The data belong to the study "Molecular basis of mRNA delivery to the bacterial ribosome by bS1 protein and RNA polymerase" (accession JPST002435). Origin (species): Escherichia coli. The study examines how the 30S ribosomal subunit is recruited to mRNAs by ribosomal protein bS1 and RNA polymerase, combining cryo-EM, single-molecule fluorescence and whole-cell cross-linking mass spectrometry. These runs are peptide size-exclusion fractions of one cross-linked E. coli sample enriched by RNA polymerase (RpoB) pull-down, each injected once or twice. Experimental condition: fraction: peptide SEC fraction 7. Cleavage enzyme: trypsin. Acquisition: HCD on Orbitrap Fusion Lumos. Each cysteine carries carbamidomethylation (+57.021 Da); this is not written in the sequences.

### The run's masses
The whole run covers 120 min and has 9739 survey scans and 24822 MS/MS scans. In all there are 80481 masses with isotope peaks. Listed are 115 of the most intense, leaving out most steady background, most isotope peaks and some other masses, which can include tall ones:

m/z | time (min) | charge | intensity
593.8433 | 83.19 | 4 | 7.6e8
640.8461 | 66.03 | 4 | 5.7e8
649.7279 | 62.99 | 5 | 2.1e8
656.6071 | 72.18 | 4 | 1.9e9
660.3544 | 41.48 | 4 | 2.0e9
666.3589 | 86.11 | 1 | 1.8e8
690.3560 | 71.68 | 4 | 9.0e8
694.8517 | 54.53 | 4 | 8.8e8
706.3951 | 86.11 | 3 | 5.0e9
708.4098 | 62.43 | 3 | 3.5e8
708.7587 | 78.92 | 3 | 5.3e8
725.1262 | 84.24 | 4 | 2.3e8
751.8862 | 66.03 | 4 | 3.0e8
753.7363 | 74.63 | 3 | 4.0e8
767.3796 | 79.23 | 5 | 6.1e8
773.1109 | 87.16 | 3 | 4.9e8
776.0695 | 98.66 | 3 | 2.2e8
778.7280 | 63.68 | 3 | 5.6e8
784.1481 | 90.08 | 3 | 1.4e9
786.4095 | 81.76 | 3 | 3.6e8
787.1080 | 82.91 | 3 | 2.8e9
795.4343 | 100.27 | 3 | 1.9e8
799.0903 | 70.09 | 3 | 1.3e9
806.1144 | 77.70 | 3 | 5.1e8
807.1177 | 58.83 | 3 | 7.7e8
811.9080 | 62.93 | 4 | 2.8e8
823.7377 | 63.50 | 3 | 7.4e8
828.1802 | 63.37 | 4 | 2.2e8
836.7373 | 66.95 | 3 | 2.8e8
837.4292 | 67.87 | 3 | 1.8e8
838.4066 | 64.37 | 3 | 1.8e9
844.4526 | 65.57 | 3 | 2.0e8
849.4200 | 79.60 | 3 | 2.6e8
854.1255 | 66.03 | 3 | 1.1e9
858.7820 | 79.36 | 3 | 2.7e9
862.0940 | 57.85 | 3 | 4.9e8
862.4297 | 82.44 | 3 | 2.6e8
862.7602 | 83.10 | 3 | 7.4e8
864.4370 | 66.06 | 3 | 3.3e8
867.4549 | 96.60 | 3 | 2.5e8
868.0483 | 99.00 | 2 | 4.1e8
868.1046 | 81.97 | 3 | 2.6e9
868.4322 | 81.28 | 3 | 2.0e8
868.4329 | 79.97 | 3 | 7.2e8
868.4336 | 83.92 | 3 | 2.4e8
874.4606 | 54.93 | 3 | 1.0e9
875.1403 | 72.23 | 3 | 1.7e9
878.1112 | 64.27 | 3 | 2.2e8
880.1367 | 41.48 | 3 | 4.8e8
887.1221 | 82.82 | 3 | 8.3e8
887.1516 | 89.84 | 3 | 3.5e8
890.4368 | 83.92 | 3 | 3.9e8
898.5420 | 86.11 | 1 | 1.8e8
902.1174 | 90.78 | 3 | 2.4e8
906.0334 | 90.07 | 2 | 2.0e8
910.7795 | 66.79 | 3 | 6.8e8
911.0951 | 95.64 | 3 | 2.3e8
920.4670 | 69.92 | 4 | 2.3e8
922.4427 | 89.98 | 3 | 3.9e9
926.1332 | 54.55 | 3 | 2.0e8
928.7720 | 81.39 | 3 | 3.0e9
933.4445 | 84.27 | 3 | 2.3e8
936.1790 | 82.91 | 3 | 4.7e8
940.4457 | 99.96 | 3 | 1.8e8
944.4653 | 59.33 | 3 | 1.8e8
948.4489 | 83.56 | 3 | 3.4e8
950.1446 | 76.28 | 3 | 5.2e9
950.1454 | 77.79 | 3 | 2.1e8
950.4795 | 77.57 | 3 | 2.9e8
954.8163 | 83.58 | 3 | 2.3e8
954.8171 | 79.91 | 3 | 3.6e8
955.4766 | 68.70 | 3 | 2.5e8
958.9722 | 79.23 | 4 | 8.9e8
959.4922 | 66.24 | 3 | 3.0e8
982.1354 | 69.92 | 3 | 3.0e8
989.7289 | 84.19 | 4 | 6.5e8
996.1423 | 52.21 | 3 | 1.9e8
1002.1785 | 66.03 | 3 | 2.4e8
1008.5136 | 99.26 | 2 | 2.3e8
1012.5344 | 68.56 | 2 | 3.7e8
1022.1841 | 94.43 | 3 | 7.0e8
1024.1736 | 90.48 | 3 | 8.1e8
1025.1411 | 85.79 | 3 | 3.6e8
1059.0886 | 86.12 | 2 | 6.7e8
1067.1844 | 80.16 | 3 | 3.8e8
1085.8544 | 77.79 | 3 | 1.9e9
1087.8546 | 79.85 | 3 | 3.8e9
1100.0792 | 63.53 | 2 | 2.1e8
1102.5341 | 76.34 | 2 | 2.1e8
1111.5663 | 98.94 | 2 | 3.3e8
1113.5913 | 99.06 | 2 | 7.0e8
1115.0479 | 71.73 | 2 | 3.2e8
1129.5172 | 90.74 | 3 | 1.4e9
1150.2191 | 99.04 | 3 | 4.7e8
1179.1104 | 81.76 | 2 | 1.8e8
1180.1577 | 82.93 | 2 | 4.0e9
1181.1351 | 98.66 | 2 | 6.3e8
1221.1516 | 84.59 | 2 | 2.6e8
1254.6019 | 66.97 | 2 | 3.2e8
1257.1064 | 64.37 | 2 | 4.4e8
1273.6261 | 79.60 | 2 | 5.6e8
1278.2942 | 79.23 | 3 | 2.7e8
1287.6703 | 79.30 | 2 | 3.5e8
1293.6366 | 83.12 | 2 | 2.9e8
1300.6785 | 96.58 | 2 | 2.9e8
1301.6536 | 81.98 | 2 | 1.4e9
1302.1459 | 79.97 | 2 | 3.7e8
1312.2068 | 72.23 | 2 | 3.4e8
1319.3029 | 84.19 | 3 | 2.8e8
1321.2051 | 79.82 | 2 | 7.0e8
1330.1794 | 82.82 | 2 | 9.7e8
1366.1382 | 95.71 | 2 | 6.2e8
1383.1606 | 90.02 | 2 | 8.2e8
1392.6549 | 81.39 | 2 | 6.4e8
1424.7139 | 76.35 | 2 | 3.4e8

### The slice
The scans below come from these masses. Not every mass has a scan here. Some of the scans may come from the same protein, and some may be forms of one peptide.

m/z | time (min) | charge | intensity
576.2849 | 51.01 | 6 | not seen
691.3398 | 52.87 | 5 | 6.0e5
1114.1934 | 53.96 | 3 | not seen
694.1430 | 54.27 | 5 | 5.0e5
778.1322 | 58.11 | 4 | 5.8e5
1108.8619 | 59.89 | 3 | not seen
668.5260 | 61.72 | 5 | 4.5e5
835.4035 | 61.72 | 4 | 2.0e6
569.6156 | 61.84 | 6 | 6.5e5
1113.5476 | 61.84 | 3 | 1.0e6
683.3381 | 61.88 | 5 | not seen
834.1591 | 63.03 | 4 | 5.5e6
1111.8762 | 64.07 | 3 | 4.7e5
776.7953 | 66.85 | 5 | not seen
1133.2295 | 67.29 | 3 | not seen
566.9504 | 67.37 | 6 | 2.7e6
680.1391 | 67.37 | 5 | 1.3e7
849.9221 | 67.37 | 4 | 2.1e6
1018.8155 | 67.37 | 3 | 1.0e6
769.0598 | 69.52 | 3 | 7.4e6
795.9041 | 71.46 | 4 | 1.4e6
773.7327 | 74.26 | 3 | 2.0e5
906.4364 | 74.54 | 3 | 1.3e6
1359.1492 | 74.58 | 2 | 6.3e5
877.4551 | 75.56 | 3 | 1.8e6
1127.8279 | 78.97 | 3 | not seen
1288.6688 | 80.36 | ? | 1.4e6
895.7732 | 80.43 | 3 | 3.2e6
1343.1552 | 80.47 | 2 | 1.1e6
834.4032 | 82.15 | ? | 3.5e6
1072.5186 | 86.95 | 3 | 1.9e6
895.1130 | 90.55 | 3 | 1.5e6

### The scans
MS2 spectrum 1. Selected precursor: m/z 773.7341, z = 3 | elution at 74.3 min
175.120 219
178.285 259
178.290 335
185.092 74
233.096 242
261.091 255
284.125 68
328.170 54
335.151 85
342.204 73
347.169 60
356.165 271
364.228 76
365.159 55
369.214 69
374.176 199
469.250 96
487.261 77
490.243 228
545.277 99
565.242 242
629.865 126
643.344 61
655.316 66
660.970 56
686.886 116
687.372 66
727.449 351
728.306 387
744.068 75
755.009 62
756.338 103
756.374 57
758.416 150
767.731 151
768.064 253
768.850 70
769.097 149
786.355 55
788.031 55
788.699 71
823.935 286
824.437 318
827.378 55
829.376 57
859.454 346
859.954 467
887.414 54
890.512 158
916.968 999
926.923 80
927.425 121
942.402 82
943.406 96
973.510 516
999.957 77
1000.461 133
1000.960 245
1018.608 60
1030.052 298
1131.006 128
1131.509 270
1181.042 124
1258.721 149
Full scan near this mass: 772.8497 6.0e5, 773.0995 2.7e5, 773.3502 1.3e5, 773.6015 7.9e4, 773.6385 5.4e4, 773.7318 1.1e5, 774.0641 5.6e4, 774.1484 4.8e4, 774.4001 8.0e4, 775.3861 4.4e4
Assigned peaks: 175.120 = y1, 727.449 = y6, 364.228 = y6(2+), 890.512 = y7, 1018.608 = y8, 1258.721 = y10, 629.865 = y10(2+), 686.886 = y11(2+), 758.416 = y12(2+), 823.935 = y13(2+), 859.454 = y14(2+), 916.968 = y15(2+), 973.510 = y16(2+), 1030.052 = y17(2+), 261.091 = b2, 374.176 = b3, 487.261 = b4, 356.165 = b3-H2O, 469.250 = b4-H2O, 655.316 = b6-H2O, 786.355 = b7-H2O, 233.096 = a2, 767.731 = parent-H2O(3+), 768.064 = parent-NH3(3+), 342.204 = internal LLD, 369.214 = internal PE[Methyl]K, 824.437 = y13(2+) M+1, 859.954 = y14(2+) M+1
Leading candidate: EMLLDAME[Methyl]NPE[Methyl]KYPQLTIR - 90%
From: Formate acetyltransferase 1 (pflB, P09373)

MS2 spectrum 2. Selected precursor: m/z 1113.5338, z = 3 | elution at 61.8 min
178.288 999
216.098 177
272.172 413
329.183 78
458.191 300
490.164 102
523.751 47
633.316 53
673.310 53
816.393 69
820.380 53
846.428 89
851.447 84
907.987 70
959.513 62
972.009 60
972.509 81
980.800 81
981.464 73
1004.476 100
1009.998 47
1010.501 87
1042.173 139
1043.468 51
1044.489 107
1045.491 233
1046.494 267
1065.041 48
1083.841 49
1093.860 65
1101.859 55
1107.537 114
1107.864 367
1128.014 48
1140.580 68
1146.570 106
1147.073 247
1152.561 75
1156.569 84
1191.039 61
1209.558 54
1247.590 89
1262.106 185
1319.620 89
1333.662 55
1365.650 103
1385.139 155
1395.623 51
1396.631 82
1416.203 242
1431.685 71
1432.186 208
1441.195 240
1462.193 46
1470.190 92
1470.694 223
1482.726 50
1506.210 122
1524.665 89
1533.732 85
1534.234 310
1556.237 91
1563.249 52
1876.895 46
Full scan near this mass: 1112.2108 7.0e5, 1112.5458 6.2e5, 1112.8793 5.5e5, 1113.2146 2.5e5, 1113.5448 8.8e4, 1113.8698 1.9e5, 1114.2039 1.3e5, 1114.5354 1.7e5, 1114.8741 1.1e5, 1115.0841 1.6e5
Assigned peaks: 633.316 = y5, 846.428 = y7, 959.513 = y8, 1009.998 = y18(2+), 1262.106 = y22(2+), 1319.620 = y23(2+), 1385.139 = y24(2+), 1470.190 = y26(2+), 216.098 = b2, 329.183 = b3, 816.393 = b8, 820.380 = b15-H2O(2+), 1107.537 = parent-H2O(3+), 1107.864 = parent-NH3(3+), 1010.501 = y18(2+) M+1, 1470.694 = y26(2+) M+1
Leading candidate: TNLAGLMDGYFHHEASIE[Methyl]GGQHLNVNVMNR - 20%; alternatively TNLAGLMDGYFHHE[Methyl]ASIEGGQHLNVNVMNR - 20%
The fragments leave the site open.
From: Formate acetyltransferase 1 (pflB, P09373), if the peptide is right

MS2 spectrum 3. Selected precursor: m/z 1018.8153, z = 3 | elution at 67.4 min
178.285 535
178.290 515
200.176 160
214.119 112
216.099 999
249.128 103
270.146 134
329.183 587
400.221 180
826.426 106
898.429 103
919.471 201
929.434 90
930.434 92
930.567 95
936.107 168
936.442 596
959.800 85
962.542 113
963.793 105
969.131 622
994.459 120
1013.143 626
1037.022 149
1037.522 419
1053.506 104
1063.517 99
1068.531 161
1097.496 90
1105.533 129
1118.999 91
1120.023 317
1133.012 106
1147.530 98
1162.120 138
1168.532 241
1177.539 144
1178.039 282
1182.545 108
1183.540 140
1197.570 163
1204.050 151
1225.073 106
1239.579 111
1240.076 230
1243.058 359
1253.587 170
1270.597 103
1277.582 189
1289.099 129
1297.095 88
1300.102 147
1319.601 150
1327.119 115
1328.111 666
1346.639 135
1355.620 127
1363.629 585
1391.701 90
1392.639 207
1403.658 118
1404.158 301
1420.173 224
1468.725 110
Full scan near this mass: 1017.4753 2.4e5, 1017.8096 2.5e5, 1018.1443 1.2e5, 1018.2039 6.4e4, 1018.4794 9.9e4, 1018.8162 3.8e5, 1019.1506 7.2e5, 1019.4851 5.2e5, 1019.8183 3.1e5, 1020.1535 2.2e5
Assigned peaks: 249.128 = y2, 826.426 = y7, 1068.531 = y10, 1197.570 = y11, 1468.725 = y14, 936.442 = y17(2+), 1120.023 = y20(2+), 1177.539 = y21(2+), 1243.058 = y22(2+), 1328.111 = y24(2+), 1363.629 = y25(2+), 1420.173 = y26(2+), 216.099 = b2, 329.183 = b3, 400.221 = b4, 1183.540 = b11, 929.434 = b17(2+), 1240.076 = b23(2+), 1297.095 = b24(2+), 1346.639 = b25(2+), 1403.658 = b26(2+), 1168.532 = y21-H2O(2+), 1319.601 = y24-NH3(2+), 1013.143 = parent-NH3(3+), 214.119 = internal NV, 1178.039 = y21(2+) M+1, 1404.158 = b26(2+) M+1
Leading candidate: TNLAGLMDGYFHHEASIEGGQHLNVNVM - 99%
From: Formate acetyltransferase 1 (pflB, P09373)

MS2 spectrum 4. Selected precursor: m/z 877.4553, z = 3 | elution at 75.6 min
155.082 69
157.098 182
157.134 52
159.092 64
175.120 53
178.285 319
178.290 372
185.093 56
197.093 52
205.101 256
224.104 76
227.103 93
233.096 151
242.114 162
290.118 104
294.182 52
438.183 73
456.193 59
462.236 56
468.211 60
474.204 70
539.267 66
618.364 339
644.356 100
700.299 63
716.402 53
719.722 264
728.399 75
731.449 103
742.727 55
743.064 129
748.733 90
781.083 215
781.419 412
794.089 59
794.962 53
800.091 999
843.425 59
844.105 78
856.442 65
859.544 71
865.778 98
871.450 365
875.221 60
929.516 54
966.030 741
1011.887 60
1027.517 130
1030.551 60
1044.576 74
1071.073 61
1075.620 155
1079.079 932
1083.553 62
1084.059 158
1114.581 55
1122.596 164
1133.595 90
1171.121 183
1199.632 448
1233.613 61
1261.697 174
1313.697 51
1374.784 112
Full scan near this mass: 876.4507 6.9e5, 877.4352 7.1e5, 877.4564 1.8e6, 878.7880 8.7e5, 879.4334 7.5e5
Assigned peaks: 294.182 = y2, 618.364 = y5, 731.449 = y6, 859.544 = y7, 1075.620 = y9, 1261.697 = y10, 1374.784 = y11, 794.962 = y13(2+), 966.030 = y16(2+), 1030.551 = y17(2+), 1079.079 = y18(2+), 1122.596 = y19(2+), 1171.121 = y20(2+), 781.083 = y20(3+), 1199.632 = y21(2+), 800.091 = y21(3+), 233.096 = b2, 290.118 = b3, 474.204 = b5, 700.299 = b7, 456.193 = b5-H2O, 1233.613 = b22-H2O(2+), 205.101 = a2, 871.450 = parent-H2O(3+), 155.082 = internal GP, 157.098 = internal PS-CO, 185.093 = internal PS, 224.104 = internal GPS-H2O, 227.103 = internal PE, 242.114 = internal GPS, 159.092 = W immonium, 781.419 = y20(3+) M+1
Leading candidate: TMGPSPEPNMTILWSEKLPLNFK - 99%
From: Formate acetyltransferase 1 (pflB, P09373)

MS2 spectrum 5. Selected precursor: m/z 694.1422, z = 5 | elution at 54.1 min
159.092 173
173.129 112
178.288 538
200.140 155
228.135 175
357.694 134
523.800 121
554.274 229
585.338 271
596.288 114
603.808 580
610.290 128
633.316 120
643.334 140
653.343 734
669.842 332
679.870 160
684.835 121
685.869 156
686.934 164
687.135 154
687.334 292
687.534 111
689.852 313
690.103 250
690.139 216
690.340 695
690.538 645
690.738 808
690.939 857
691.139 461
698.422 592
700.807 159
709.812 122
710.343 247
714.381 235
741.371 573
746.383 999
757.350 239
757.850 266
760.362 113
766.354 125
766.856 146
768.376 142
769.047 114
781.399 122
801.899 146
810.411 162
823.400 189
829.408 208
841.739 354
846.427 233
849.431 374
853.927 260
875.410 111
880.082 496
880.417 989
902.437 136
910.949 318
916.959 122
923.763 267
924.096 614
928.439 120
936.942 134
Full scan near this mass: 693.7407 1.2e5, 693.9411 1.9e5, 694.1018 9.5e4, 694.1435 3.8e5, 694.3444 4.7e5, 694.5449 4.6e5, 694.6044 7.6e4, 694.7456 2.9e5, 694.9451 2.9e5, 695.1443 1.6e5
Assigned peaks: 633.316 = y5, 846.427 = y7, 669.842 = y12(2+), 741.371 = y13(2+), 768.376 = y20(3+), 841.739 = y22(3+), 880.082 = y23(3+), 923.763 = y24(3+), 585.338 = b6, 698.422 = b7, 936.942 = b17(2+), 710.343 = b19(3+), 829.408 = y7-NH3, 690.538 = parent-H2O(5+), 690.738 = parent-NH3(5+), 690.939 = parent-NH3(5+) M+1, 691.139 = parent-NH3(5+) M+2, 880.417 = y23(3+) M+1, 924.096 = y24(3+) M+1
Leading candidate: KTNLAGLMDGYFHHEASIE[Methyl]GGQHLNVNVMNR - 40%
From: Formate acetyltransferase 1 (pflB, P09373), if the peptide is right

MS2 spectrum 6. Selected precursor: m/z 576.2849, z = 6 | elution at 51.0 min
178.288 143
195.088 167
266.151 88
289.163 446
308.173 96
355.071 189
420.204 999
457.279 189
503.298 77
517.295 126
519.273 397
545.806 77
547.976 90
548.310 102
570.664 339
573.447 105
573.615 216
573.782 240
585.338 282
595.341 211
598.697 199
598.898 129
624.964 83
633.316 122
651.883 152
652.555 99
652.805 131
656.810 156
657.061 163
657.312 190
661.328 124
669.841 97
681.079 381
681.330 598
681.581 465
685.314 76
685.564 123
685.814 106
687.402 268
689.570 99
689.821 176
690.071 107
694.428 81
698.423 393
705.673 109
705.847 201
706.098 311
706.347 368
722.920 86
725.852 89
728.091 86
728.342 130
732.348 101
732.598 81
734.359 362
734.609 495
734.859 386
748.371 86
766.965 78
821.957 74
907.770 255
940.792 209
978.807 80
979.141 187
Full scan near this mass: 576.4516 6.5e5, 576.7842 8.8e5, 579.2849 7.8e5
Assigned peaks: 289.163 = y2, 420.204 = y3, 519.273 = y4, 633.316 = y5, 669.841 = y12(2+), 734.359 = y13(2+), 457.279 = b4, 585.338 = b6, 698.423 = b7, 624.964 = b17(3+), 705.673 = b19(3+), 907.770 = b25(3+), 940.792 = b26(3+), 978.807 = b27(3+), 661.328 = y12-NH3(2+), 725.852 = y13-NH3(2+), 573.782 = b11-H2O(2+), 573.447 = parent-NH3(6+), 573.615 = parent-NH3(6+) M+1, 734.859 = y13(2+) M+1, 979.141 = b27(3+) M+1
Leading candidate: KTNLAGLMDGYFHHEASIEGGQHLNVNVMNR - 90%
From: Formate acetyltransferase 1 (pflB, P09373)

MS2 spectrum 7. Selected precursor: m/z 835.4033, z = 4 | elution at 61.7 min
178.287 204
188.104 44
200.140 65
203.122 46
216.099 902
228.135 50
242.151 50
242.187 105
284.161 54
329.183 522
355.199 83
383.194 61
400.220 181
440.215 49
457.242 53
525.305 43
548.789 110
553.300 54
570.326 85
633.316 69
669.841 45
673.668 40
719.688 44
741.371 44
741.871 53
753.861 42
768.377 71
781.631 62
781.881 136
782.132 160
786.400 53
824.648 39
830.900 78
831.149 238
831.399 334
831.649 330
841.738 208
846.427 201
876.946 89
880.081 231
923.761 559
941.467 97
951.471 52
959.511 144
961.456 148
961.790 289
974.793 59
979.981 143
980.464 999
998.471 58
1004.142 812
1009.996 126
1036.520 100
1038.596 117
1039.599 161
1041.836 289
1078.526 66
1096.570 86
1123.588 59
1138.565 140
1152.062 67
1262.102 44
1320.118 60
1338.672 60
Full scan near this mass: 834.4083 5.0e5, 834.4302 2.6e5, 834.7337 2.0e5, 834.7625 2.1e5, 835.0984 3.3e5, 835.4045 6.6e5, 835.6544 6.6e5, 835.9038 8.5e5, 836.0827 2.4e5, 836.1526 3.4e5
Relative to scan 3, the neutral mass is about 284.16 Da heavier. The peaks in common include scan 3's b2, b3 and b4. Shifted by that mass, divided by the ion's charge: scan 3's y17(2+) to 1078.526 (y19(2+) here), y20(2+) to 1262.102 (y22(2+) here).
Assigned peaks: 633.316 = y5, 846.427 = y7, 959.511 = y8, 1096.570 = y9, 548.789 = y9(2+), 1338.672 = y12, 669.841 = y12(2+), 741.371 = y13(2+), 876.946 = y16(2+), 941.467 = y17(2+), 1009.996 = y18(2+), 673.668 = y18(3+), 1078.526 = y19(2+), 1152.062 = y20(2+), 768.377 = y20(3+), 1262.102 = y22(2+), 841.738 = y22(3+), 880.081 = y23(3+), 923.761 = y24(3+), 961.456 = y25(3+), 980.464 = y26(3+), 1004.142 = y27(3+), 1041.836 = y28(3+), 781.631 = y28(4+), 216.099 = b2, 329.183 = b3, 400.220 = b4, 457.242 = b5, 570.326 = b6, 383.194 = b4-NH3, 440.215 = b5-NH3, 553.300 = b6-NH3, 188.104 = a2, 830.900 = parent-H2O(4+), 831.149 = parent-NH3(4+), 200.140 = internal NL-CO, 228.135 = internal NL, 242.151 = internal LAG, 741.871 = y13(2+) M+1, 781.881 = y28(4+) M+1, 782.132 = y28(4+) M+2, 831.399 = parent-NH3(4+) M+1, 831.649 = parent-NH3(4+) M+2, 961.790 = y25(3+) M+1
Leading candidate: TNLAGLMDGYFHHEASIE[Methyl]GGQHLNVNVMNR - 85%
From: Formate acetyltransferase 1 (pflB, P09373)

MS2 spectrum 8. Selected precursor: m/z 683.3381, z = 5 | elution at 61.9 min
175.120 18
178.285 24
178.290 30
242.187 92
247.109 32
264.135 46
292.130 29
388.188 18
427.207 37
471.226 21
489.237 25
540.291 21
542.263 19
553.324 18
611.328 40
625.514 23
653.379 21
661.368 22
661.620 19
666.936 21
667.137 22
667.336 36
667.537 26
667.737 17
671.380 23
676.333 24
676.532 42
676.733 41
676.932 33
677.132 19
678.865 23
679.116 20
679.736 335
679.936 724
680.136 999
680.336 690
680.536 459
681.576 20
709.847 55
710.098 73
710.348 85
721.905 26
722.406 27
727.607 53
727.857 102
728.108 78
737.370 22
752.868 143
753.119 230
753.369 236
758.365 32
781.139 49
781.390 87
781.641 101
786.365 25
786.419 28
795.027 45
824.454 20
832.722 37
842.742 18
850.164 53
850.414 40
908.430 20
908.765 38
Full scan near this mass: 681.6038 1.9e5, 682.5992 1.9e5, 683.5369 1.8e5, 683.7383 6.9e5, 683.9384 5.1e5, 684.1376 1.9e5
Assigned peaks: 175.120 = y1, 427.207 = y3, 540.291 = y4, 611.328 = y5, 758.365 = y6, 786.365 = y13(2+), 850.414 = y14(2+), 795.027 = y19(3+), 832.722 = y20(3+), 908.430 = y22(3+), 292.130 = b2, 471.226 = y8-NH3(2+), 388.188 = b3-NH3, 489.237 = b4-NH3, 786.419 = b7-H2O, 264.135 = a2, 679.736 = parent-H2O(5+), 679.936 = parent-NH3(5+), 542.263 = internal KYSY, 680.136 = parent-NH3(5+) M+1, 680.336 = parent-NH3(5+) M+2, 680.536 = parent-NH3(5+) M+3, 908.765 = y22(3+) M+1
Leading candidate: QYITALNIIHYMHDKYSYEASLM[Oxidation]ALHDR - 90%
From: Formate acetyltransferase 1 (pflB, P09373)

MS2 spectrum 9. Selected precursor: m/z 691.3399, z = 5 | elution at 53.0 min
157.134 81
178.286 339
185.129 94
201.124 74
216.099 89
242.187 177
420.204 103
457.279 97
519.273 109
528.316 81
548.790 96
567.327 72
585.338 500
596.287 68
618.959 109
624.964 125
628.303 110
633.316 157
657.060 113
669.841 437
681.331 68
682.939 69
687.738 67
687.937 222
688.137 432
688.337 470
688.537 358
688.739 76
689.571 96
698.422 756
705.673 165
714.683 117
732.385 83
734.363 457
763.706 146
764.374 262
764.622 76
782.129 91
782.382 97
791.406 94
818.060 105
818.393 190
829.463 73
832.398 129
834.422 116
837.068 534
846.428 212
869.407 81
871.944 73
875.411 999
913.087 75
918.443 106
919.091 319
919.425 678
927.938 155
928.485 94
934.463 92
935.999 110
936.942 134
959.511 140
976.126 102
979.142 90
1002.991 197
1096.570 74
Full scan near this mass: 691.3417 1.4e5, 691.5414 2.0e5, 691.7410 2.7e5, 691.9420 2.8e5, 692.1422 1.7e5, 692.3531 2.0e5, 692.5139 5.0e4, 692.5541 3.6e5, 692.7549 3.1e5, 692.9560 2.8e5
The same neutral mass as scan 6, in a different charge state, but 2 min later. Shared peaks include that scan's b7, b17(3+), b19(3+), y3, y4, y5, y12(2+) and y13(2+).
Assigned peaks: 420.204 = y3, 519.273 = y4, 633.316 = y5, 732.385 = y6, 846.428 = y7, 959.511 = y8, 1096.570 = y9, 548.790 = y9(2+), 669.841 = y12(2+), 734.363 = y13(2+), 834.422 = y15(2+), 934.463 = y17(2+), 1002.991 = y18(2+), 714.683 = y19(3+), 763.706 = y20(3+), 818.060 = y21(3+), 837.068 = y22(3+), 875.411 = y23(3+), 919.091 = y24(3+), 457.279 = b4, 528.316 = b5, 585.338 = b6, 698.422 = b7, 829.463 = b8, 936.942 = b17(2+), 624.964 = b17(3+), 705.673 = b19(3+), 567.327 = b6-H2O, 927.938 = b17-H2O(2+), 687.738 = parent-H2O(5+), 687.937 = parent-NH3(5+), 157.134 = internal LA-CO, 185.129 = internal LA, 201.124 = internal SI, 216.099 = internal TN, 688.137 = parent-NH3(5+) M+1, 688.337 = parent-NH3(5+) M+2, 688.537 = parent-NH3(5+) M+3, 818.393 = y21(3+) M+1, 919.425 = y24(3+) M+1
Leading candidate: KTNLAGLMDGYFHHEASIEGGQHLNVNVMNR - 99%
From: Formate acetyltransferase 1 (pflB, P09373)

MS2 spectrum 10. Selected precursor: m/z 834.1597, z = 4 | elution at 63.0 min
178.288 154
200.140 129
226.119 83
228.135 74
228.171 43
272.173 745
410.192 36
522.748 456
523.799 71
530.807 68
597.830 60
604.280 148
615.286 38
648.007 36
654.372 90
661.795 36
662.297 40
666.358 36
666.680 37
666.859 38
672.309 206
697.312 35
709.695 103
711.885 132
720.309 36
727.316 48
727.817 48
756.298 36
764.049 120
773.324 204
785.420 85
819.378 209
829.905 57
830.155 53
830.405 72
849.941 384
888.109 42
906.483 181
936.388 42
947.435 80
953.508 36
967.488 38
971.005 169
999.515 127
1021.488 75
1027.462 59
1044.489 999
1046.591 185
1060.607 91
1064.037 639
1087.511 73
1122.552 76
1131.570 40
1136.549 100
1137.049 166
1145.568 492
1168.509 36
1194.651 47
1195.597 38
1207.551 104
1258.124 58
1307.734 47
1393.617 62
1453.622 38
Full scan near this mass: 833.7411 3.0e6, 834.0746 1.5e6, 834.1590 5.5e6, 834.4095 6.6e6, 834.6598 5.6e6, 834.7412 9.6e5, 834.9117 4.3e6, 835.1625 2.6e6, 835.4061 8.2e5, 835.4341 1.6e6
Assigned peaks: 272.173 = y2, 615.286 = y5, 672.309 = y6, 819.378 = y7, 410.192 = y7(2+), 947.435 = y8, 1044.489 = y9, 522.748 = y9(2+), 1207.551 = y10, 604.280 = y10(2+), 1393.617 = y12, 697.312 = y12(2+), 228.171 = b2, 953.508 = b8, 1194.651 = b11, 597.830 = b11(2+), 1307.734 = b12, 654.372 = b12(2+), 711.885 = b13(2+), 785.420 = b14(2+), 849.941 = b15(2+), 906.483 = b16(2+), 971.005 = b17(2+), 999.515 = b18(2+), 666.680 = b18(3+), 1064.037 = b19(2+), 709.695 = b19(3+), 1145.568 = b20(2+), 764.049 = b20(3+), 1258.124 = b22(2+), 888.109 = b23(3+), 1021.488 = b27(3+), 1027.462 = y9-NH3, 1137.049 = b20-NH3(2+), 829.905 = parent-NH3(4+), 226.119 = internal PQ, 830.155 = parent-NH3(4+) M+1, 830.405 = parent-NH3(4+) M+2
Leading candidate: VKPIRDEDGLAIDFEIEGEYPQFGNNDPR - 99%
From: Formate acetyltransferase 1 (pflB, P09373)

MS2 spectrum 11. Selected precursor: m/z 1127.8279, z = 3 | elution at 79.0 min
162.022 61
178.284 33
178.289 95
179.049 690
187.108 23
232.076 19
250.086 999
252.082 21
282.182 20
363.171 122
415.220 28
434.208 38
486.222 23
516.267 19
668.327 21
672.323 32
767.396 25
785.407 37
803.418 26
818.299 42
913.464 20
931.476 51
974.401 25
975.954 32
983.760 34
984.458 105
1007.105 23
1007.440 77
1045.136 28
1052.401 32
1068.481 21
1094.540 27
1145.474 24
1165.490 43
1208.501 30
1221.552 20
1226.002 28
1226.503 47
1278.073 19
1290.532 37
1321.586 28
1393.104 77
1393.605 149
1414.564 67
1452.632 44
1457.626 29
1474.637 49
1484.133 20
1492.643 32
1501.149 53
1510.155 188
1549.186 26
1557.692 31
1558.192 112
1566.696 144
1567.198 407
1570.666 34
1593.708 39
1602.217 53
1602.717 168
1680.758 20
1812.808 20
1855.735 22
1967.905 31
Assigned peaks: 179.049 = y1, 250.086 = y2, 363.171 = y3, 434.208 = y4, 1414.564 = y12, 1570.666 = y13, 1226.002 = y20(2+), 1484.133 = y25(2+), 187.108 = b2, 415.220 = b4, 516.267 = b5, 803.418 = b8, 931.476 = b9, 1094.540 = b10, 1680.758 = b15, 1967.905 = b17, 984.458 = b17(2+), 1278.073 = b22(2+), 1393.104 = b24(2+), 1474.637 = b25(2+), 1510.155 = b26(2+), 1566.696 = b27(2+), 1602.217 = b28(2+), 232.076 = y2-H2O, 282.182 = b3-H2O, 672.323 = b7-H2O, 785.407 = b8-H2O, 913.464 = b9-H2O, 975.954 = b17-NH3(2+), 1501.149 = b26-H2O(2+), 1557.692 = b27-H2O(2+), 1558.192 = b27-NH3(2+), 1593.708 = b28-NH3(2+), 1226.503 = y20(2+) M+1, 1393.605 = b24(2+) M+1, 1567.198 = b27(2+) M+1, 1602.717 = b28(2+) M+1
Leading candidate: VSIDTSSLQYENDDLMRPDFNNDDYAIAC - 99%
From: Formate acetyltransferase 1 (pflB, P09373)

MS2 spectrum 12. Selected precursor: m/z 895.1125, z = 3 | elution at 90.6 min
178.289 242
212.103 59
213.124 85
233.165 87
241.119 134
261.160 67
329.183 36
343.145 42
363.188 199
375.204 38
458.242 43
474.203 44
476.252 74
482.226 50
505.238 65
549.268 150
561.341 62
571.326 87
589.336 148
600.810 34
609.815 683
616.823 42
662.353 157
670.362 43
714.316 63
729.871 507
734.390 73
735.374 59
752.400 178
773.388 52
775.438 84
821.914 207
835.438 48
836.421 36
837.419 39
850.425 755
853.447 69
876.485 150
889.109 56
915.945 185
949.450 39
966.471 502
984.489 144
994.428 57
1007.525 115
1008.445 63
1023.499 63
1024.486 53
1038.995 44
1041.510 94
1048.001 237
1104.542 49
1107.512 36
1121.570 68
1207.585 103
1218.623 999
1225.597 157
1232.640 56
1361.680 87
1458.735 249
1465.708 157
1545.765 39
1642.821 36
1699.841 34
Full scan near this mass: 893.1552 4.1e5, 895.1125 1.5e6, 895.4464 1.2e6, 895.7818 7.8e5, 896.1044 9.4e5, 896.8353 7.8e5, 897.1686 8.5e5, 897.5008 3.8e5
Assigned peaks: 363.188 = y3, 549.268 = y4, 662.353 = y5, 775.438 = y6, 876.485 = y7, 1007.525 = y8, 1121.570 = y9, 1218.623 = y10, 609.815 = y10(2+), 1361.680 = y11, 1458.735 = y12, 729.871 = y12(2+), 1545.765 = y13, 773.388 = y13(2+), 1642.821 = y14, 821.914 = y14(2+), 1699.841 = y15, 850.425 = y15(2+), 915.945 = y16(2+), 966.471 = y17(2+), 1048.001 = y18(2+), 1104.542 = y19(2+), 261.160 = b2, 375.204 = b3, 476.252 = b4, 589.336 = b5, 752.400 = b6, 853.447 = b7, 984.489 = b8, 1041.510 = b9, 1225.597 = b11, 1465.708 = b13, 600.810 = y10-H2O(2+), 1038.995 = y18-H2O(2+), 458.242 = b4-H2O, 571.326 = b5-H2O, 734.390 = b6-H2O, 735.374 = b6-NH3, 835.438 = b7-H2O, 836.421 = b7-NH3, 1023.499 = b9-H2O, 1024.486 = b9-NH3, 1207.585 = b11-H2O, 233.165 = a2, 561.341 = a5, 889.109 = parent-H2O(3+), 212.103 = internal PN, 213.124 = internal PE[Methyl]-CO, 241.119 = internal PE[Methyl], 329.183 = internal LNT, 343.145 = internal PNM, 670.362 = internal PNMTIL
Leading candidate: FLNTLYTMGPSPE[Methyl]PNMTILWSEK - 90%
From: Formate acetyltransferase 1 (pflB, P09373)

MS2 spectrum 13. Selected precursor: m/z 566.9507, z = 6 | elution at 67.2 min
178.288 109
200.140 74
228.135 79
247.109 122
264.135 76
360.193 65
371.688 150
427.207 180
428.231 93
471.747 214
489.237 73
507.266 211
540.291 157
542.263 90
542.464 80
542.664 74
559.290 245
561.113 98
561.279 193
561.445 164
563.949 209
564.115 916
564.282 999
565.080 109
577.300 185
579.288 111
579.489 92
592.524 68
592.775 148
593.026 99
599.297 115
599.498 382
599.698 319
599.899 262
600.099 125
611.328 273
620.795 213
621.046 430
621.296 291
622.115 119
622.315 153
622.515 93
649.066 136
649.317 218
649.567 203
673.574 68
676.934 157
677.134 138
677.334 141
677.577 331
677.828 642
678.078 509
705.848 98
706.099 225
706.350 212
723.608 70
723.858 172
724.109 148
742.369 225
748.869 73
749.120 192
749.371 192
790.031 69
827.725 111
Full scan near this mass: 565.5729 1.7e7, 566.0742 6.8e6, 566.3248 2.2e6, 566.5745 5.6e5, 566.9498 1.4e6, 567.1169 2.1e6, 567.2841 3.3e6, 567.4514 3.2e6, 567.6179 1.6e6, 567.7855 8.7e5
Against scan 8, the neutral mass is about 15.99 Da lighter. Shared peaks include scan 8's y3, y4 and y5. Moved by the same mass: scan 8's y6 to 742.369.
Assigned peaks: 427.207 = y3, 540.291 = y4, 611.328 = y5, 742.369 = y6, 371.688 = y6(2+), 428.231 = y7(2+), 471.747 = y8(2+), 507.266 = y9(2+), 577.300 = b5, 489.237 = b4-NH3, 559.290 = b5-H2O, 264.135 = a2, 563.949 = parent-H2O(6+), 564.115 = parent-NH3(6+), 542.263 = internal KYSY, 564.282 = parent-NH3(6+) M+1
Leading candidate: QYITALNIIHYMHDKYSYEASLMALHDR - 90%
From: Formate acetyltransferase 1 (pflB, P09373)

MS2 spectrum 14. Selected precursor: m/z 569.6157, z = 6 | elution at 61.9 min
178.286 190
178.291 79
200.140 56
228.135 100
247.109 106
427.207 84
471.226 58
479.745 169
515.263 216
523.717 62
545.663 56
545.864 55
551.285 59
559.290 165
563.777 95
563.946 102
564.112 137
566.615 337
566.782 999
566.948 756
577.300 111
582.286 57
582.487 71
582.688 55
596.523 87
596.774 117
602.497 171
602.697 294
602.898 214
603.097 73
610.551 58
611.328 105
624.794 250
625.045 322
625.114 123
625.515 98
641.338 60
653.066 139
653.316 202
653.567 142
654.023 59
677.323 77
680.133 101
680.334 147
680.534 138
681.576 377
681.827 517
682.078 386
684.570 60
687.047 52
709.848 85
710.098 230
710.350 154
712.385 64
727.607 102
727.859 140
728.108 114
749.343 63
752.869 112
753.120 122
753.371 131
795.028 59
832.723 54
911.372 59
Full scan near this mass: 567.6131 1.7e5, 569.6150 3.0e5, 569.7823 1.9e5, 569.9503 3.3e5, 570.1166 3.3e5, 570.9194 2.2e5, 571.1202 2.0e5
Same neutral mass as scan 8, at another charge and at about the same time. The peaks in common include that scan's y3, y5, y19(3+) and y20(3+).
Assigned peaks: 427.207 = y3, 611.328 = y5, 479.745 = y8(2+), 515.263 = y9(2+), 749.343 = y18(3+), 795.028 = y19(3+), 832.723 = y20(3+), 577.300 = b5, 559.290 = b5-H2O, 566.615 = parent-H2O(6+), 566.782 = parent-NH3(6+), 566.948 = parent-NH3(6+) M+1
Leading candidate: QYITALNIIHYMHDKYSYEASLM[Oxidation]ALHDR - 85%
From: Formate acetyltransferase 1 (pflB, P09373)

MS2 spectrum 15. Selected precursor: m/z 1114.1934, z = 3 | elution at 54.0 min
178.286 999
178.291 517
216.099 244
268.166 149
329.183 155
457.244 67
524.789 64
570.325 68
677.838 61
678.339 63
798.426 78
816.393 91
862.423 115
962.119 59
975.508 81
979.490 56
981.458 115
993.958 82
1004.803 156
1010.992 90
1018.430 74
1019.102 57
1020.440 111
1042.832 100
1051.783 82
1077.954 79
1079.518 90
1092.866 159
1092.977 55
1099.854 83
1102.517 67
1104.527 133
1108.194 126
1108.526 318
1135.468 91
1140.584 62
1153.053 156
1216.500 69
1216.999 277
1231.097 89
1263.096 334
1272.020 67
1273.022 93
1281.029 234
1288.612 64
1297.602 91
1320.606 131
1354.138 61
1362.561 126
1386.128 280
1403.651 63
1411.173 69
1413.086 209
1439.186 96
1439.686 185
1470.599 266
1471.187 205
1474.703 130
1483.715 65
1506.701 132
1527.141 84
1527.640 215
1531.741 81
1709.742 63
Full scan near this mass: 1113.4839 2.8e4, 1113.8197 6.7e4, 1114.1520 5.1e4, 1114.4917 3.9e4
Relative to scan 7, the neutral mass is about 1.97 Da heavier. Recurring here: scan 7's b2, b3, b5 and b6. Shifted by that mass, divided by the ion's charge: scan 7's y18(2+) to 1010.992, y19(2+) to 1079.518, y20(2+) to 1153.053, y22(2+) to 1263.096, y27(3+) to 1004.803.
Assigned peaks: 862.423 = y7, 975.508 = y8, 677.838 = y12(2+), 1483.715 = y13, 1010.992 = y18(2+), 1079.518 = y19(2+), 1153.053 = y20(2+), 1263.096 = y22(2+), 1386.128 = y24(2+), 1471.187 = y26(2+), 1506.701 = y27(2+), 1004.803 = y27(3+), 216.099 = b2, 329.183 = b3, 457.244 = b5, 570.325 = b6, 816.393 = b8, 1320.606 = b12, 993.958 = b18(2+), 1403.651 = b26(2+), 798.426 = y7-CH4SO, 1231.097 = y22-CH4SO(2+), 1354.138 = y24-CH4SO(2+), 1439.186 = y26-CH4SO(2+), 1474.703 = y27-CH4SO(2+), 1092.866 = parent-CH4SO(3+), 1108.194 = parent-H2O(3+), 1108.526 = parent-NH3(3+), 678.339 = y12(2+) M+1, 1439.686 = y26-CH4SO(2+) M+1
Leading candidate: TNLAGLMDGYFHHEASIEGGQHLNVNVM[Oxidation]NR - 90%
From: Formate acetyltransferase 1 (pflB, P09373)

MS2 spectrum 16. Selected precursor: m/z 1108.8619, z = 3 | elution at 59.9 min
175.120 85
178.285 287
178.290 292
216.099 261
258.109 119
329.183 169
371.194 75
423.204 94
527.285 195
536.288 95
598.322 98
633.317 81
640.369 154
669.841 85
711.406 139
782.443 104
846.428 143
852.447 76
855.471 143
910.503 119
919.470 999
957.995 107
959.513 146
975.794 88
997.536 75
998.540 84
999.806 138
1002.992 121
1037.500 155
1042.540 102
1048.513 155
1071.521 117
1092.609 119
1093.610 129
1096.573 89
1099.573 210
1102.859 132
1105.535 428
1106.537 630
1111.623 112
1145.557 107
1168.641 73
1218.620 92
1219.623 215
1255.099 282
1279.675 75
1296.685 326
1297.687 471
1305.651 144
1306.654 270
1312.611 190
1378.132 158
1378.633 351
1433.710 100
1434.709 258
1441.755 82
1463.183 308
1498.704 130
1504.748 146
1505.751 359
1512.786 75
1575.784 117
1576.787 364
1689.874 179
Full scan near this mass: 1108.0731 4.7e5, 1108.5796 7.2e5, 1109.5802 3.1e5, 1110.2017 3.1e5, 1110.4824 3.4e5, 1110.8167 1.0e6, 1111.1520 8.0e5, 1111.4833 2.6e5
Compared with scan 7, the neutral mass is about 14.02 Da lighter. The peaks in common include that scan's b2, b3, y5, y7, y8, y9 and y12(2+). Shifted by that mass, divided by the ion's charge: that scan's y18(2+) to 1002.992, y19(2+) to 1071.521, y22(2+) to 1255.099.
Assigned peaks: 175.120 = y1, 633.317 = y5, 846.428 = y7, 959.513 = y8, 1096.573 = y9, 669.841 = y12(2+), 1002.992 = y18(2+), 1071.521 = y19(2+), 1255.099 = y22(2+), 1312.611 = y23(2+), 1378.132 = y24(2+), 1463.183 = y26(2+), 1498.704 = y27(2+), 216.099 = b2, 329.183 = b3, 1102.859 = parent-H2O(3+), 1378.633 = y24(2+) M+1
Leading candidate: TNLAGLMDGYFHHEASIEGGQHLNVNVMNR - 90%
From: Formate acetyltransferase 1 (pflB, P09373)

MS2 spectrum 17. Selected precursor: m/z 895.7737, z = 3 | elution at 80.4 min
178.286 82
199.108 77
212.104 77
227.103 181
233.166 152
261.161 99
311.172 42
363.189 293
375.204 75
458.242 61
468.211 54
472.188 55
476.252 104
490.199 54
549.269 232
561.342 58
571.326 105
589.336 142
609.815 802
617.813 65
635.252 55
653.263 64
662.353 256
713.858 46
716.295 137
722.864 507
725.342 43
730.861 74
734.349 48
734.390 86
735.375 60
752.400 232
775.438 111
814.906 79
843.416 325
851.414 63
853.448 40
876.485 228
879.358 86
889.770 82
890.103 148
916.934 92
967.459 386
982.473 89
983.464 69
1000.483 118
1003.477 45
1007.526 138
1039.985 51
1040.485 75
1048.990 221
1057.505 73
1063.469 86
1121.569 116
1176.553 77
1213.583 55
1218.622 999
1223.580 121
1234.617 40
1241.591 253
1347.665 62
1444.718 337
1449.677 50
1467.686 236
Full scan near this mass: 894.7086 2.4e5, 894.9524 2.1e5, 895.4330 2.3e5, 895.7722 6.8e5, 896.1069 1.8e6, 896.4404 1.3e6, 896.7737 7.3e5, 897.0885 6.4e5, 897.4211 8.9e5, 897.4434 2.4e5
Compared with scan 12, this peptide measures about 1.98 Da heavier. Shared peaks include scan 12's y4, y5, y6, y7, y8, y9, y10 and y10(2+). Moved by the same mass, divided by the ion's charge: that scan's b13 to 1467.686, y16(2+) to 916.934, y17(2+) to 967.459, y18(2+) to 1048.990.
Assigned peaks: 363.189 = y3, 549.269 = y4, 662.353 = y5, 775.438 = y6, 876.485 = y7, 1007.526 = y8, 1121.569 = y9, 1218.622 = y10, 609.815 = y10(2+), 1347.665 = y11, 1444.718 = y12, 722.864 = y12(2+), 814.906 = y14(2+), 843.416 = y15(2+), 916.934 = y16(2+), 967.459 = y17(2+), 1048.990 = y18(2+), 261.161 = b2, 375.204 = b3, 476.252 = b4, 589.336 = b5, 752.400 = b6, 853.448 = b7, 1000.483 = b8, 1057.505 = b9, 1241.591 = b11, 1467.686 = b13, 713.858 = y12-H2O(2+), 1039.985 = y18-H2O(2+), 458.242 = b4-H2O, 571.326 = b5-H2O, 734.390 = b6-H2O, 735.375 = b6-NH3, 982.473 = b8-H2O, 983.464 = b8-NH3, 1040.485 = b9-NH3, 1223.580 = b11-H2O, 1449.677 = b13-H2O, 233.166 = a2, 561.342 = a5, 889.770 = parent-H2O(3+), 890.103 = parent-NH3(3+), 199.108 = internal PE-CO, 212.104 = internal PN, 227.103 = internal PE, 472.188 = internal EPNM
Leading candidate: FLNTLYTM[Oxidation]GPSPEPNMTILWSEK - 99%
From: Formate acetyltransferase 1 (pflB, P09373)

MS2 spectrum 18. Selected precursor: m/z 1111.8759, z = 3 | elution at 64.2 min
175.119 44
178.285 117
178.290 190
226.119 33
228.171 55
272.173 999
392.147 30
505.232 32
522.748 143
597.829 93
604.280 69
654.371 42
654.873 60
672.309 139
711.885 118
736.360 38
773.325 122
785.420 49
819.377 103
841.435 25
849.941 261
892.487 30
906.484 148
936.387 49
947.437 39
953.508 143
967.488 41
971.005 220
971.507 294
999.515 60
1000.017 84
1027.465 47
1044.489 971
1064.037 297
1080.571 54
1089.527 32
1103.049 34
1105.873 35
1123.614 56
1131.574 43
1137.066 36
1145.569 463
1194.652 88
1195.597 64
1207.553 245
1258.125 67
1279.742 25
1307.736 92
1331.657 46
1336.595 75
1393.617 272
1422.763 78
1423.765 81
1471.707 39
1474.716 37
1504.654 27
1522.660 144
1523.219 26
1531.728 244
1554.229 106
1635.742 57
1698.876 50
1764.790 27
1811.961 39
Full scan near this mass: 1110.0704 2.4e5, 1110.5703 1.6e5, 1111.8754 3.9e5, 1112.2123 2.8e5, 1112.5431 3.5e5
Same neutral mass as scan 10, at another charge. Recurring here: scan 10's y6, y7, y8, y9, y9(2+), y10, y10(2+) and y12.
Assigned peaks: 175.119 = y1, 272.173 = y2, 672.309 = y6, 819.377 = y7, 947.437 = y8, 1044.489 = y9, 522.748 = y9(2+), 1207.553 = y10, 604.280 = y10(2+), 1336.595 = y11, 1393.617 = y12, 1522.660 = y13, 1635.742 = y14, 1764.790 = y15, 228.171 = b2, 953.508 = b8, 1123.614 = b10, 1194.652 = b11, 597.829 = b11(2+), 1307.736 = b12, 654.371 = b12(2+), 1422.763 = b13, 711.885 = b13(2+), 785.420 = b14(2+), 1698.876 = b15, 849.941 = b15(2+), 1811.961 = b16, 906.484 = b16(2+), 971.005 = b17(2+), 999.515 = b18(2+), 1064.037 = b19(2+), 1145.569 = b20(2+), 1258.125 = b22(2+), 1331.657 = b23(2+), 1531.728 = b27(2+), 1027.465 = y9-NH3, 1504.654 = y13-H2O, 841.435 = b15-NH3(2+), 1137.066 = b20-NH3(2+), 1523.219 = b27-NH3(2+), 1279.742 = a12, 1105.873 = parent-H2O(3+), 226.119 = internal PQ, 392.147 = internal DFE, 505.232 = internal IDFE, 654.873 = b12(2+) M+1, 971.507 = b17(2+) M+1, 1000.017 = b18(2+) M+1, 1423.765 = b13 M+1
Leading candidate: VKPIRDEDGLAIDFEIEGEYPQFGNNDPR - 99%
From: Formate acetyltransferase 1 (pflB, P09373)

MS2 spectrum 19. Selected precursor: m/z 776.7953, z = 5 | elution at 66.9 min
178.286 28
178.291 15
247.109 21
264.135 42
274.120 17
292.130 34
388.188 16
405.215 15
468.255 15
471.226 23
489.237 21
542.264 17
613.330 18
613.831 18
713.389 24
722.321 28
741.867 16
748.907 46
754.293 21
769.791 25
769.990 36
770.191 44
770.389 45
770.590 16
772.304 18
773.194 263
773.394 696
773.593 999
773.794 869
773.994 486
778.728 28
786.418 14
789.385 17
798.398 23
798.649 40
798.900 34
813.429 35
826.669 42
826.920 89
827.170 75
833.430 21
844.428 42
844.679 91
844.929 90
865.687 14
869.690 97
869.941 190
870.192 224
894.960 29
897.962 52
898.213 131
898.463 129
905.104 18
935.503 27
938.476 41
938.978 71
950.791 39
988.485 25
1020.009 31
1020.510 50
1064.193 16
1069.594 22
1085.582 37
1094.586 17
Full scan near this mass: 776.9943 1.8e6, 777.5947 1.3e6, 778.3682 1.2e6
Compared with scan 13, the neutral mass is about 483.28 Da heavier. Shifted by that mass, divided by the ion's charge: scan 13's y6(2+) to 613.330 (y10(2+) here), y8(2+) to 713.389 (y12(2+) here), y9(2+) to 748.907 (y13(2+) here).
Assigned peaks: 613.330 = y10(2+), 713.389 = y12(2+), 748.907 = y13(2+), 813.429 = y14(2+), 894.960 = y15(2+), 938.476 = y16(2+), 1020.009 = y17(2+), 905.104 = y22(3+), 950.791 = y23(3+), 988.485 = y24(3+), 1064.193 = y26(3+), 292.130 = b2, 405.215 = b3, 274.120 = b2-H2O, 388.188 = b3-NH3, 489.237 = b4-NH3, 786.418 = b7-H2O, 264.135 = a2, 773.194 = parent-H2O(5+), 773.394 = parent-NH3(5+), 542.264 = internal KYSY, 613.831 = y10(2+) M+1, 773.593 = parent-NH3(5+) M+1, 773.794 = parent-NH3(5+) M+2, 773.994 = parent-NH3(5+) M+3, 938.978 = y16(2+) M+1, 1020.510 = y17(2+) M+1
Leading candidate: QYITALNIIHYMHDKYSYEASLMALHDRDVIR - 90%
From: Formate acetyltransferase 1 (pflB, P09373)

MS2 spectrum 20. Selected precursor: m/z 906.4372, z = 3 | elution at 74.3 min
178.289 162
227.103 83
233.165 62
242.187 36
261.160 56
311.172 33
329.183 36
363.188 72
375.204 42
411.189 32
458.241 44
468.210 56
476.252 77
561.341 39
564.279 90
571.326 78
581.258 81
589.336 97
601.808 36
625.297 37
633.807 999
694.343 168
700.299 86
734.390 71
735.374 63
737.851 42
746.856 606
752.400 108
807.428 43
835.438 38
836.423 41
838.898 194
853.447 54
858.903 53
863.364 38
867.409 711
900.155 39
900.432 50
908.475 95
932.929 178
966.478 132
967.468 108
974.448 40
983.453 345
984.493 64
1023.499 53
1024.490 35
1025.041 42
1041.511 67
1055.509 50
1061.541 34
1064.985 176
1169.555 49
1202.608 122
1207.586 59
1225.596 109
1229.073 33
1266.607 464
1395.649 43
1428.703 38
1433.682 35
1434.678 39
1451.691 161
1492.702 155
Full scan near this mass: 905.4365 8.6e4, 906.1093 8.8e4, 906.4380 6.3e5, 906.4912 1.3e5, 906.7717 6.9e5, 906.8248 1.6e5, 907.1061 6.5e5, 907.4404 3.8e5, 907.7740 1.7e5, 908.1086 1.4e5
Compared with scan 17, the neutral mass is about 31.99 Da heavier. The peaks in common include that scan's b2, b3, b4, b5, b6, b7 and y3. Shifted by that mass, divided by the ion's charge: scan 17's y4 to 581.258, y5 to 694.343, y6 to 807.428, y7 to 908.475, y16(2+) to 932.929.
Assigned peaks: 363.188 = y3, 581.258 = y4, 694.343 = y5, 807.428 = y6, 908.475 = y7, 1055.509 = y8, 1169.555 = y9, 1266.607 = y10, 633.807 = y10(2+), 1395.649 = y11, 1492.702 = y12, 746.856 = y12(2+), 838.898 = y14(2+), 867.409 = y15(2+), 932.929 = y16(2+), 983.453 = y17(2+), 1064.985 = y18(2+), 1229.073 = y21(2+), 261.160 = b2, 375.204 = b3, 476.252 = b4, 589.336 = b5, 752.400 = b6, 853.447 = b7, 984.493 = b8, 1041.511 = b9, 1225.596 = b11, 1451.691 = b13, 1202.608 = y10-CH4SO, 601.808 = y10-CH4SO(2+), 625.297 = y10-NH3(2+), 1428.703 = y12-CH4SO, 737.851 = y12-H2O(2+), 858.903 = y15-NH3(2+), 974.448 = y17-H2O(2+), 458.241 = b4-H2O, 571.326 = b5-H2O, 734.390 = b6-H2O, 735.374 = b6-NH3, 835.438 = b7-H2O, 836.423 = b7-NH3, 966.478 = b8-H2O, 967.468 = b8-NH3, 1023.499 = b9-H2O, 1024.490 = b9-NH3, 1207.586 = b11-H2O, 1433.682 = b13-H2O, 1434.678 = b13-NH3, 233.165 = a2, 561.341 = a5, 900.432 = parent-H2O(3+), 227.103 = internal PE, 311.172 = internal LNT-H2O, 329.183 = internal LNT, 411.189 = internal PSPE
Leading candidate: FLNTLYTMGPSPEPNM[Oxidation]TILW[Dioxidation]SEK - 90%
From: Formate acetyltransferase 1 (pflB, P09373)

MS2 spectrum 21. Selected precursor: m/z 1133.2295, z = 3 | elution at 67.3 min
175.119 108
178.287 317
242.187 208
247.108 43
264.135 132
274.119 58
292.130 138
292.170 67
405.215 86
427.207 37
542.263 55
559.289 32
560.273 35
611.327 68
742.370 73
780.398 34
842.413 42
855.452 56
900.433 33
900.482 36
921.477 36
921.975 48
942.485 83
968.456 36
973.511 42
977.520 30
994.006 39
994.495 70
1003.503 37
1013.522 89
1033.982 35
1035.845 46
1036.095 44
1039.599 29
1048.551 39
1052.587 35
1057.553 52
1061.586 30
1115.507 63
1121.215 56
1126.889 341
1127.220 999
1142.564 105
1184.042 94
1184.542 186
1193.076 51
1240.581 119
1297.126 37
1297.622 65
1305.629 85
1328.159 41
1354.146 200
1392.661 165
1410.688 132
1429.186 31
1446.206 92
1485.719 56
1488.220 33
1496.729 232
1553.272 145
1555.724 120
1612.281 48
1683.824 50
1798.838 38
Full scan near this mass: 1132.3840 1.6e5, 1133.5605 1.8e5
Assigned peaks: 175.119 = y1, 427.207 = y3, 611.327 = y5, 742.370 = y6, 855.452 = y7, 942.485 = y8, 1013.522 = y9, 1142.564 = y10, 1305.629 = y11, 1392.661 = y12, 1555.724 = y13, 1683.824 = y14, 842.413 = y14(2+), 1798.838 = y15, 968.456 = y16(2+), 1033.982 = y17(2+), 1115.507 = y18(2+), 1184.042 = y19(2+), 1240.581 = y20(2+), 1297.126 = y21(2+), 1354.146 = y22(2+), 1410.688 = y23(2+), 1446.206 = y24(2+), 1496.729 = y25(2+), 1553.272 = y26(2+), 1035.845 = y26(3+), 292.130 = b2, 405.215 = b3, 921.477 = b15(2+), 1328.159 = b22(2+), 1429.186 = b24(2+), 1488.220 = y25-NH3(2+), 274.119 = b2-H2O, 559.289 = b5-H2O, 560.273 = b5-NH3, 900.482 = b8-NH3, 994.006 = b16-H2O(2+), 994.495 = b16-NH3(2+), 264.135 = a2, 1126.889 = parent-H2O(3+), 1127.220 = parent-NH3(3+), 542.263 = internal KYSY, 921.975 = b15(2+) M+1, 1184.542 = y19(2+) M+1, 1297.622 = y21(2+) M+1
Leading candidate: QYITALNIIHYMHDKYSYEASLMALHDR with an M+1 precursor - 99%
From: Formate acetyltransferase 1 (pflB, P09373)

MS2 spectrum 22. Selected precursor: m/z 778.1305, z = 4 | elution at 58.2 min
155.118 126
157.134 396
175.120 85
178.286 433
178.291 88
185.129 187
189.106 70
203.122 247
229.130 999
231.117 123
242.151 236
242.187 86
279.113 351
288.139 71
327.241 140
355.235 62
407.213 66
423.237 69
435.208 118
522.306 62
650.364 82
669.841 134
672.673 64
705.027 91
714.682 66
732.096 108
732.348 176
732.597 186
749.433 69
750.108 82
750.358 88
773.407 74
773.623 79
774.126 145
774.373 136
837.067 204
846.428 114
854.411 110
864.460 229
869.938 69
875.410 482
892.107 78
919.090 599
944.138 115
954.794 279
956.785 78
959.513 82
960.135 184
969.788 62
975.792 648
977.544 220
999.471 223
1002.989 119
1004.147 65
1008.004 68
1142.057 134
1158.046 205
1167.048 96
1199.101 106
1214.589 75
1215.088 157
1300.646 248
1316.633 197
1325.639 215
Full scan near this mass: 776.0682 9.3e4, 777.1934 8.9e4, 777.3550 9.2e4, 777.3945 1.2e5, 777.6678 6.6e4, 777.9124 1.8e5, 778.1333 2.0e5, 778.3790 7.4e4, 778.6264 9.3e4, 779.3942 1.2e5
Against scan 16, the neutral mass is about 215.07 Da lighter. Recurring here: that scan's y1, y7, y8, y12(2+) and y18(2+).
Assigned peaks: 175.120 = y1, 846.428 = y7, 959.513 = y8, 669.841 = y12(2+), 869.938 = y16(2+), 1002.989 = y18(2+), 714.682 = y19(3+), 837.067 = y22(3+), 875.410 = y23(3+), 919.090 = y24(3+), 956.785 = y25(3+), 975.792 = y26(3+), 732.096 = y26(4+), 999.471 = y27(3+), 185.129 = b2, 242.151 = b3, 355.235 = b4, 157.134 = a2, 327.241 = a4, 773.623 = parent-H2O(4+), 732.348 = y26(4+) M+1, 732.597 = y26(4+) M+2
Leading candidate: LAGLMDGYFHHEASIEGGQHLNVNVMNR - 90%
From: Formate acetyltransferase 1 (pflB, P09373)

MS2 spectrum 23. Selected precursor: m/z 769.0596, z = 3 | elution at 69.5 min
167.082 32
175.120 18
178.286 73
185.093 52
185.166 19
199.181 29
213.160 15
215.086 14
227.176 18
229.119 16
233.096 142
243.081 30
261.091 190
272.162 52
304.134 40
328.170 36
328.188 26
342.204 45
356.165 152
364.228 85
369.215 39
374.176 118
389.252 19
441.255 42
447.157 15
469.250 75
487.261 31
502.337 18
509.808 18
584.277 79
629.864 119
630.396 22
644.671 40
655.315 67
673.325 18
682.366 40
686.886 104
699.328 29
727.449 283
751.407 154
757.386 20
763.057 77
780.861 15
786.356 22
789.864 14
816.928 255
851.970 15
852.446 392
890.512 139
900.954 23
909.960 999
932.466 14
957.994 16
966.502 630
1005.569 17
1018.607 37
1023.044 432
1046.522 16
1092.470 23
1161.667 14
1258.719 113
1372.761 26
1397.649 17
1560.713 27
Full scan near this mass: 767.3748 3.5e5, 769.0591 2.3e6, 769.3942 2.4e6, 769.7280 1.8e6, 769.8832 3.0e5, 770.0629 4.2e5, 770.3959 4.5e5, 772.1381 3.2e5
Relative to scan 1, the neutral mass is about 14.02 Da lighter. Shared peaks include scan 1's y1, y6, y6(2+), y7, y8, y10, y10(2+) and y11(2+). Moved by the same mass, divided by the ion's charge: that scan's y12(2+) to 751.407, y13(2+) to 816.928, y14(2+) to 852.446, y15(2+) to 909.960, y16(2+) to 966.502.
Assigned peaks: 175.120 = y1, 389.252 = y3, 502.337 = y4, 630.396 = y5, 727.449 = y6, 364.228 = y6(2+), 890.512 = y7, 1018.607 = y8, 509.808 = y8(2+), 1161.667 = y9, 1258.719 = y10, 629.864 = y10(2+), 1372.761 = y11, 686.886 = y11(2+), 751.407 = y12(2+), 816.928 = y13(2+), 852.446 = y14(2+), 909.960 = y15(2+), 966.502 = y16(2+), 644.671 = y16(3+), 1023.044 = y17(2+), 682.366 = y17(3+), 261.091 = b2, 374.176 = b3, 487.261 = b4, 673.325 = b6, 789.864 = b13(2+), 900.954 = y15-H2O(2+), 957.994 = y16-NH3(2+), 243.081 = b2-H2O, 356.165 = b3-H2O, 469.250 = b4-H2O, 584.277 = b5-H2O, 655.315 = b6-H2O, 786.356 = b7-H2O, 1397.649 = b12-H2O, 699.328 = b12-H2O(2+), 1560.713 = b13-H2O, 780.861 = b13-H2O(2+), 233.096 = a2, 763.057 = parent-H2O(3+), 199.181 = internal LL-CO, 227.176 = internal LL, 229.119 = internal LD, 272.162 = internal E[Methyl]K, 342.204 = internal LLD, 369.215 = internal PE[Methyl]K, 447.157 = internal DAME, 757.386 = internal PE[Methyl]KYPQ
Leading candidate: EMLLDAMENPE[Methyl]KYPQLTIR - 90%
From: Formate acetyltransferase 1 (pflB, P09373)

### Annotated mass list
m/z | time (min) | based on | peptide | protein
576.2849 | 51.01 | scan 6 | KTNLAGLMDGYFHHEASIEGGQHLNVNVMNR | pflB
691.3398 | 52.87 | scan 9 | KTNLAGLMDGYFHHEASIEGGQHLNVNVMNR | pflB
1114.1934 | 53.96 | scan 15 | TNLAGLMDGYFHHEASIEGGQHLNVNVM[Oxidation]NR | pflB
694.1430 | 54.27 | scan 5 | KTNLAGLMDGYFHHEASIE[Methyl]GGQHLNVNVMNR (only a guess) | pflB, if the peptide is right
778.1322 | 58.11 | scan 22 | LAGLMDGYFHHEASIEGGQHLNVNVMNR | pflB
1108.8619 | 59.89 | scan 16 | TNLAGLMDGYFHHEASIEGGQHLNVNVMNR | pflB
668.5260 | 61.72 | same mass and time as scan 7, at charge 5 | TNLAGLMDGYFHHEASIE[Methyl]GGQHLNVNVMNR | pflB
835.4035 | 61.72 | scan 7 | TNLAGLMDGYFHHEASIE[Methyl]GGQHLNVNVMNR | pflB
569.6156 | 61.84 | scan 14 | QYITALNIIHYMHDKYSYEASLM[Oxidation]ALHDR | pflB
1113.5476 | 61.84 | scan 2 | TNLAGLMDGYFHHEASIE[Methyl]GGQHLNVNVMNR (only a guess) | pflB, if the peptide is right
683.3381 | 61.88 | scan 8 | QYITALNIIHYMHDKYSYEASLM[Oxidation]ALHDR | pflB
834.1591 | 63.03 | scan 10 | VKPIRDEDGLAIDFEIEGEYPQFGNNDPR | pflB
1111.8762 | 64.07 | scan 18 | VKPIRDEDGLAIDFEIEGEYPQFGNNDPR | pflB
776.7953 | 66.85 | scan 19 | QYITALNIIHYMHDKYSYEASLMALHDRDVIR | pflB
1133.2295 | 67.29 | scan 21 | QYITALNIIHYMHDKYSYEASLMALHDR with an M+1 precursor | pflB
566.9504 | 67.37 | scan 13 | QYITALNIIHYMHDKYSYEASLMALHDR | pflB
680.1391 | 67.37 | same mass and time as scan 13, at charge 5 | QYITALNIIHYMHDKYSYEASLMALHDR | pflB
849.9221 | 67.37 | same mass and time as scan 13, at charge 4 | QYITALNIIHYMHDKYSYEASLMALHDR | pflB
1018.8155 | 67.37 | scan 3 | TNLAGLMDGYFHHEASIEGGQHLNVNVM | pflB
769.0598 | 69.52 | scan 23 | EMLLDAMENPE[Methyl]KYPQLTIR | pflB
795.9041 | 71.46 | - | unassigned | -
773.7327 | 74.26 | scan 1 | EMLLDAME[Methyl]NPE[Methyl]KYPQLTIR | pflB
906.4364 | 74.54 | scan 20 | FLNTLYTMGPSPEPNM[Oxidation]TILW[Dioxidation]SEK | pflB
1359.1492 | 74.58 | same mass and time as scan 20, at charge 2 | FLNTLYTMGPSPEPNM[Oxidation]TILW[Dioxidation]SEK | pflB
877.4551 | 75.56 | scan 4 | TMGPSPEPNMTILWSEKLPLNFK | pflB
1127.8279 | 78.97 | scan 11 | VSIDTSSLQYENDDLMRPDFNNDDYAIAC | pflB
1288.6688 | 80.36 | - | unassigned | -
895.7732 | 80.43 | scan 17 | FLNTLYTM[Oxidation]GPSPEPNMTILWSEK | pflB
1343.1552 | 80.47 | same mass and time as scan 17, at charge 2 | FLNTLYTM[Oxidation]GPSPEPNMTILWSEK | pflB
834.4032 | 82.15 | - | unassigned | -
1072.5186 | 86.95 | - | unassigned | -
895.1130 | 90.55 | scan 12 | FLNTLYTMGPSPE[Methyl]PNMTILWSEK | pflB

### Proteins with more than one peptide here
- Scans 1, 3, 4, 6, 7, 8, 9, 10, 11, 12, 13, 14, 15, 16, 17, 18, 19, 20, 21, 22 and 23: 11 peptides of Formate acetyltransferase 1 (pflB, P09373). These scans cover residues 357-385, 391-419, 490-521, 545-573 and 683-732 of its 760 residues. Scans 2 and 5 may belong here too.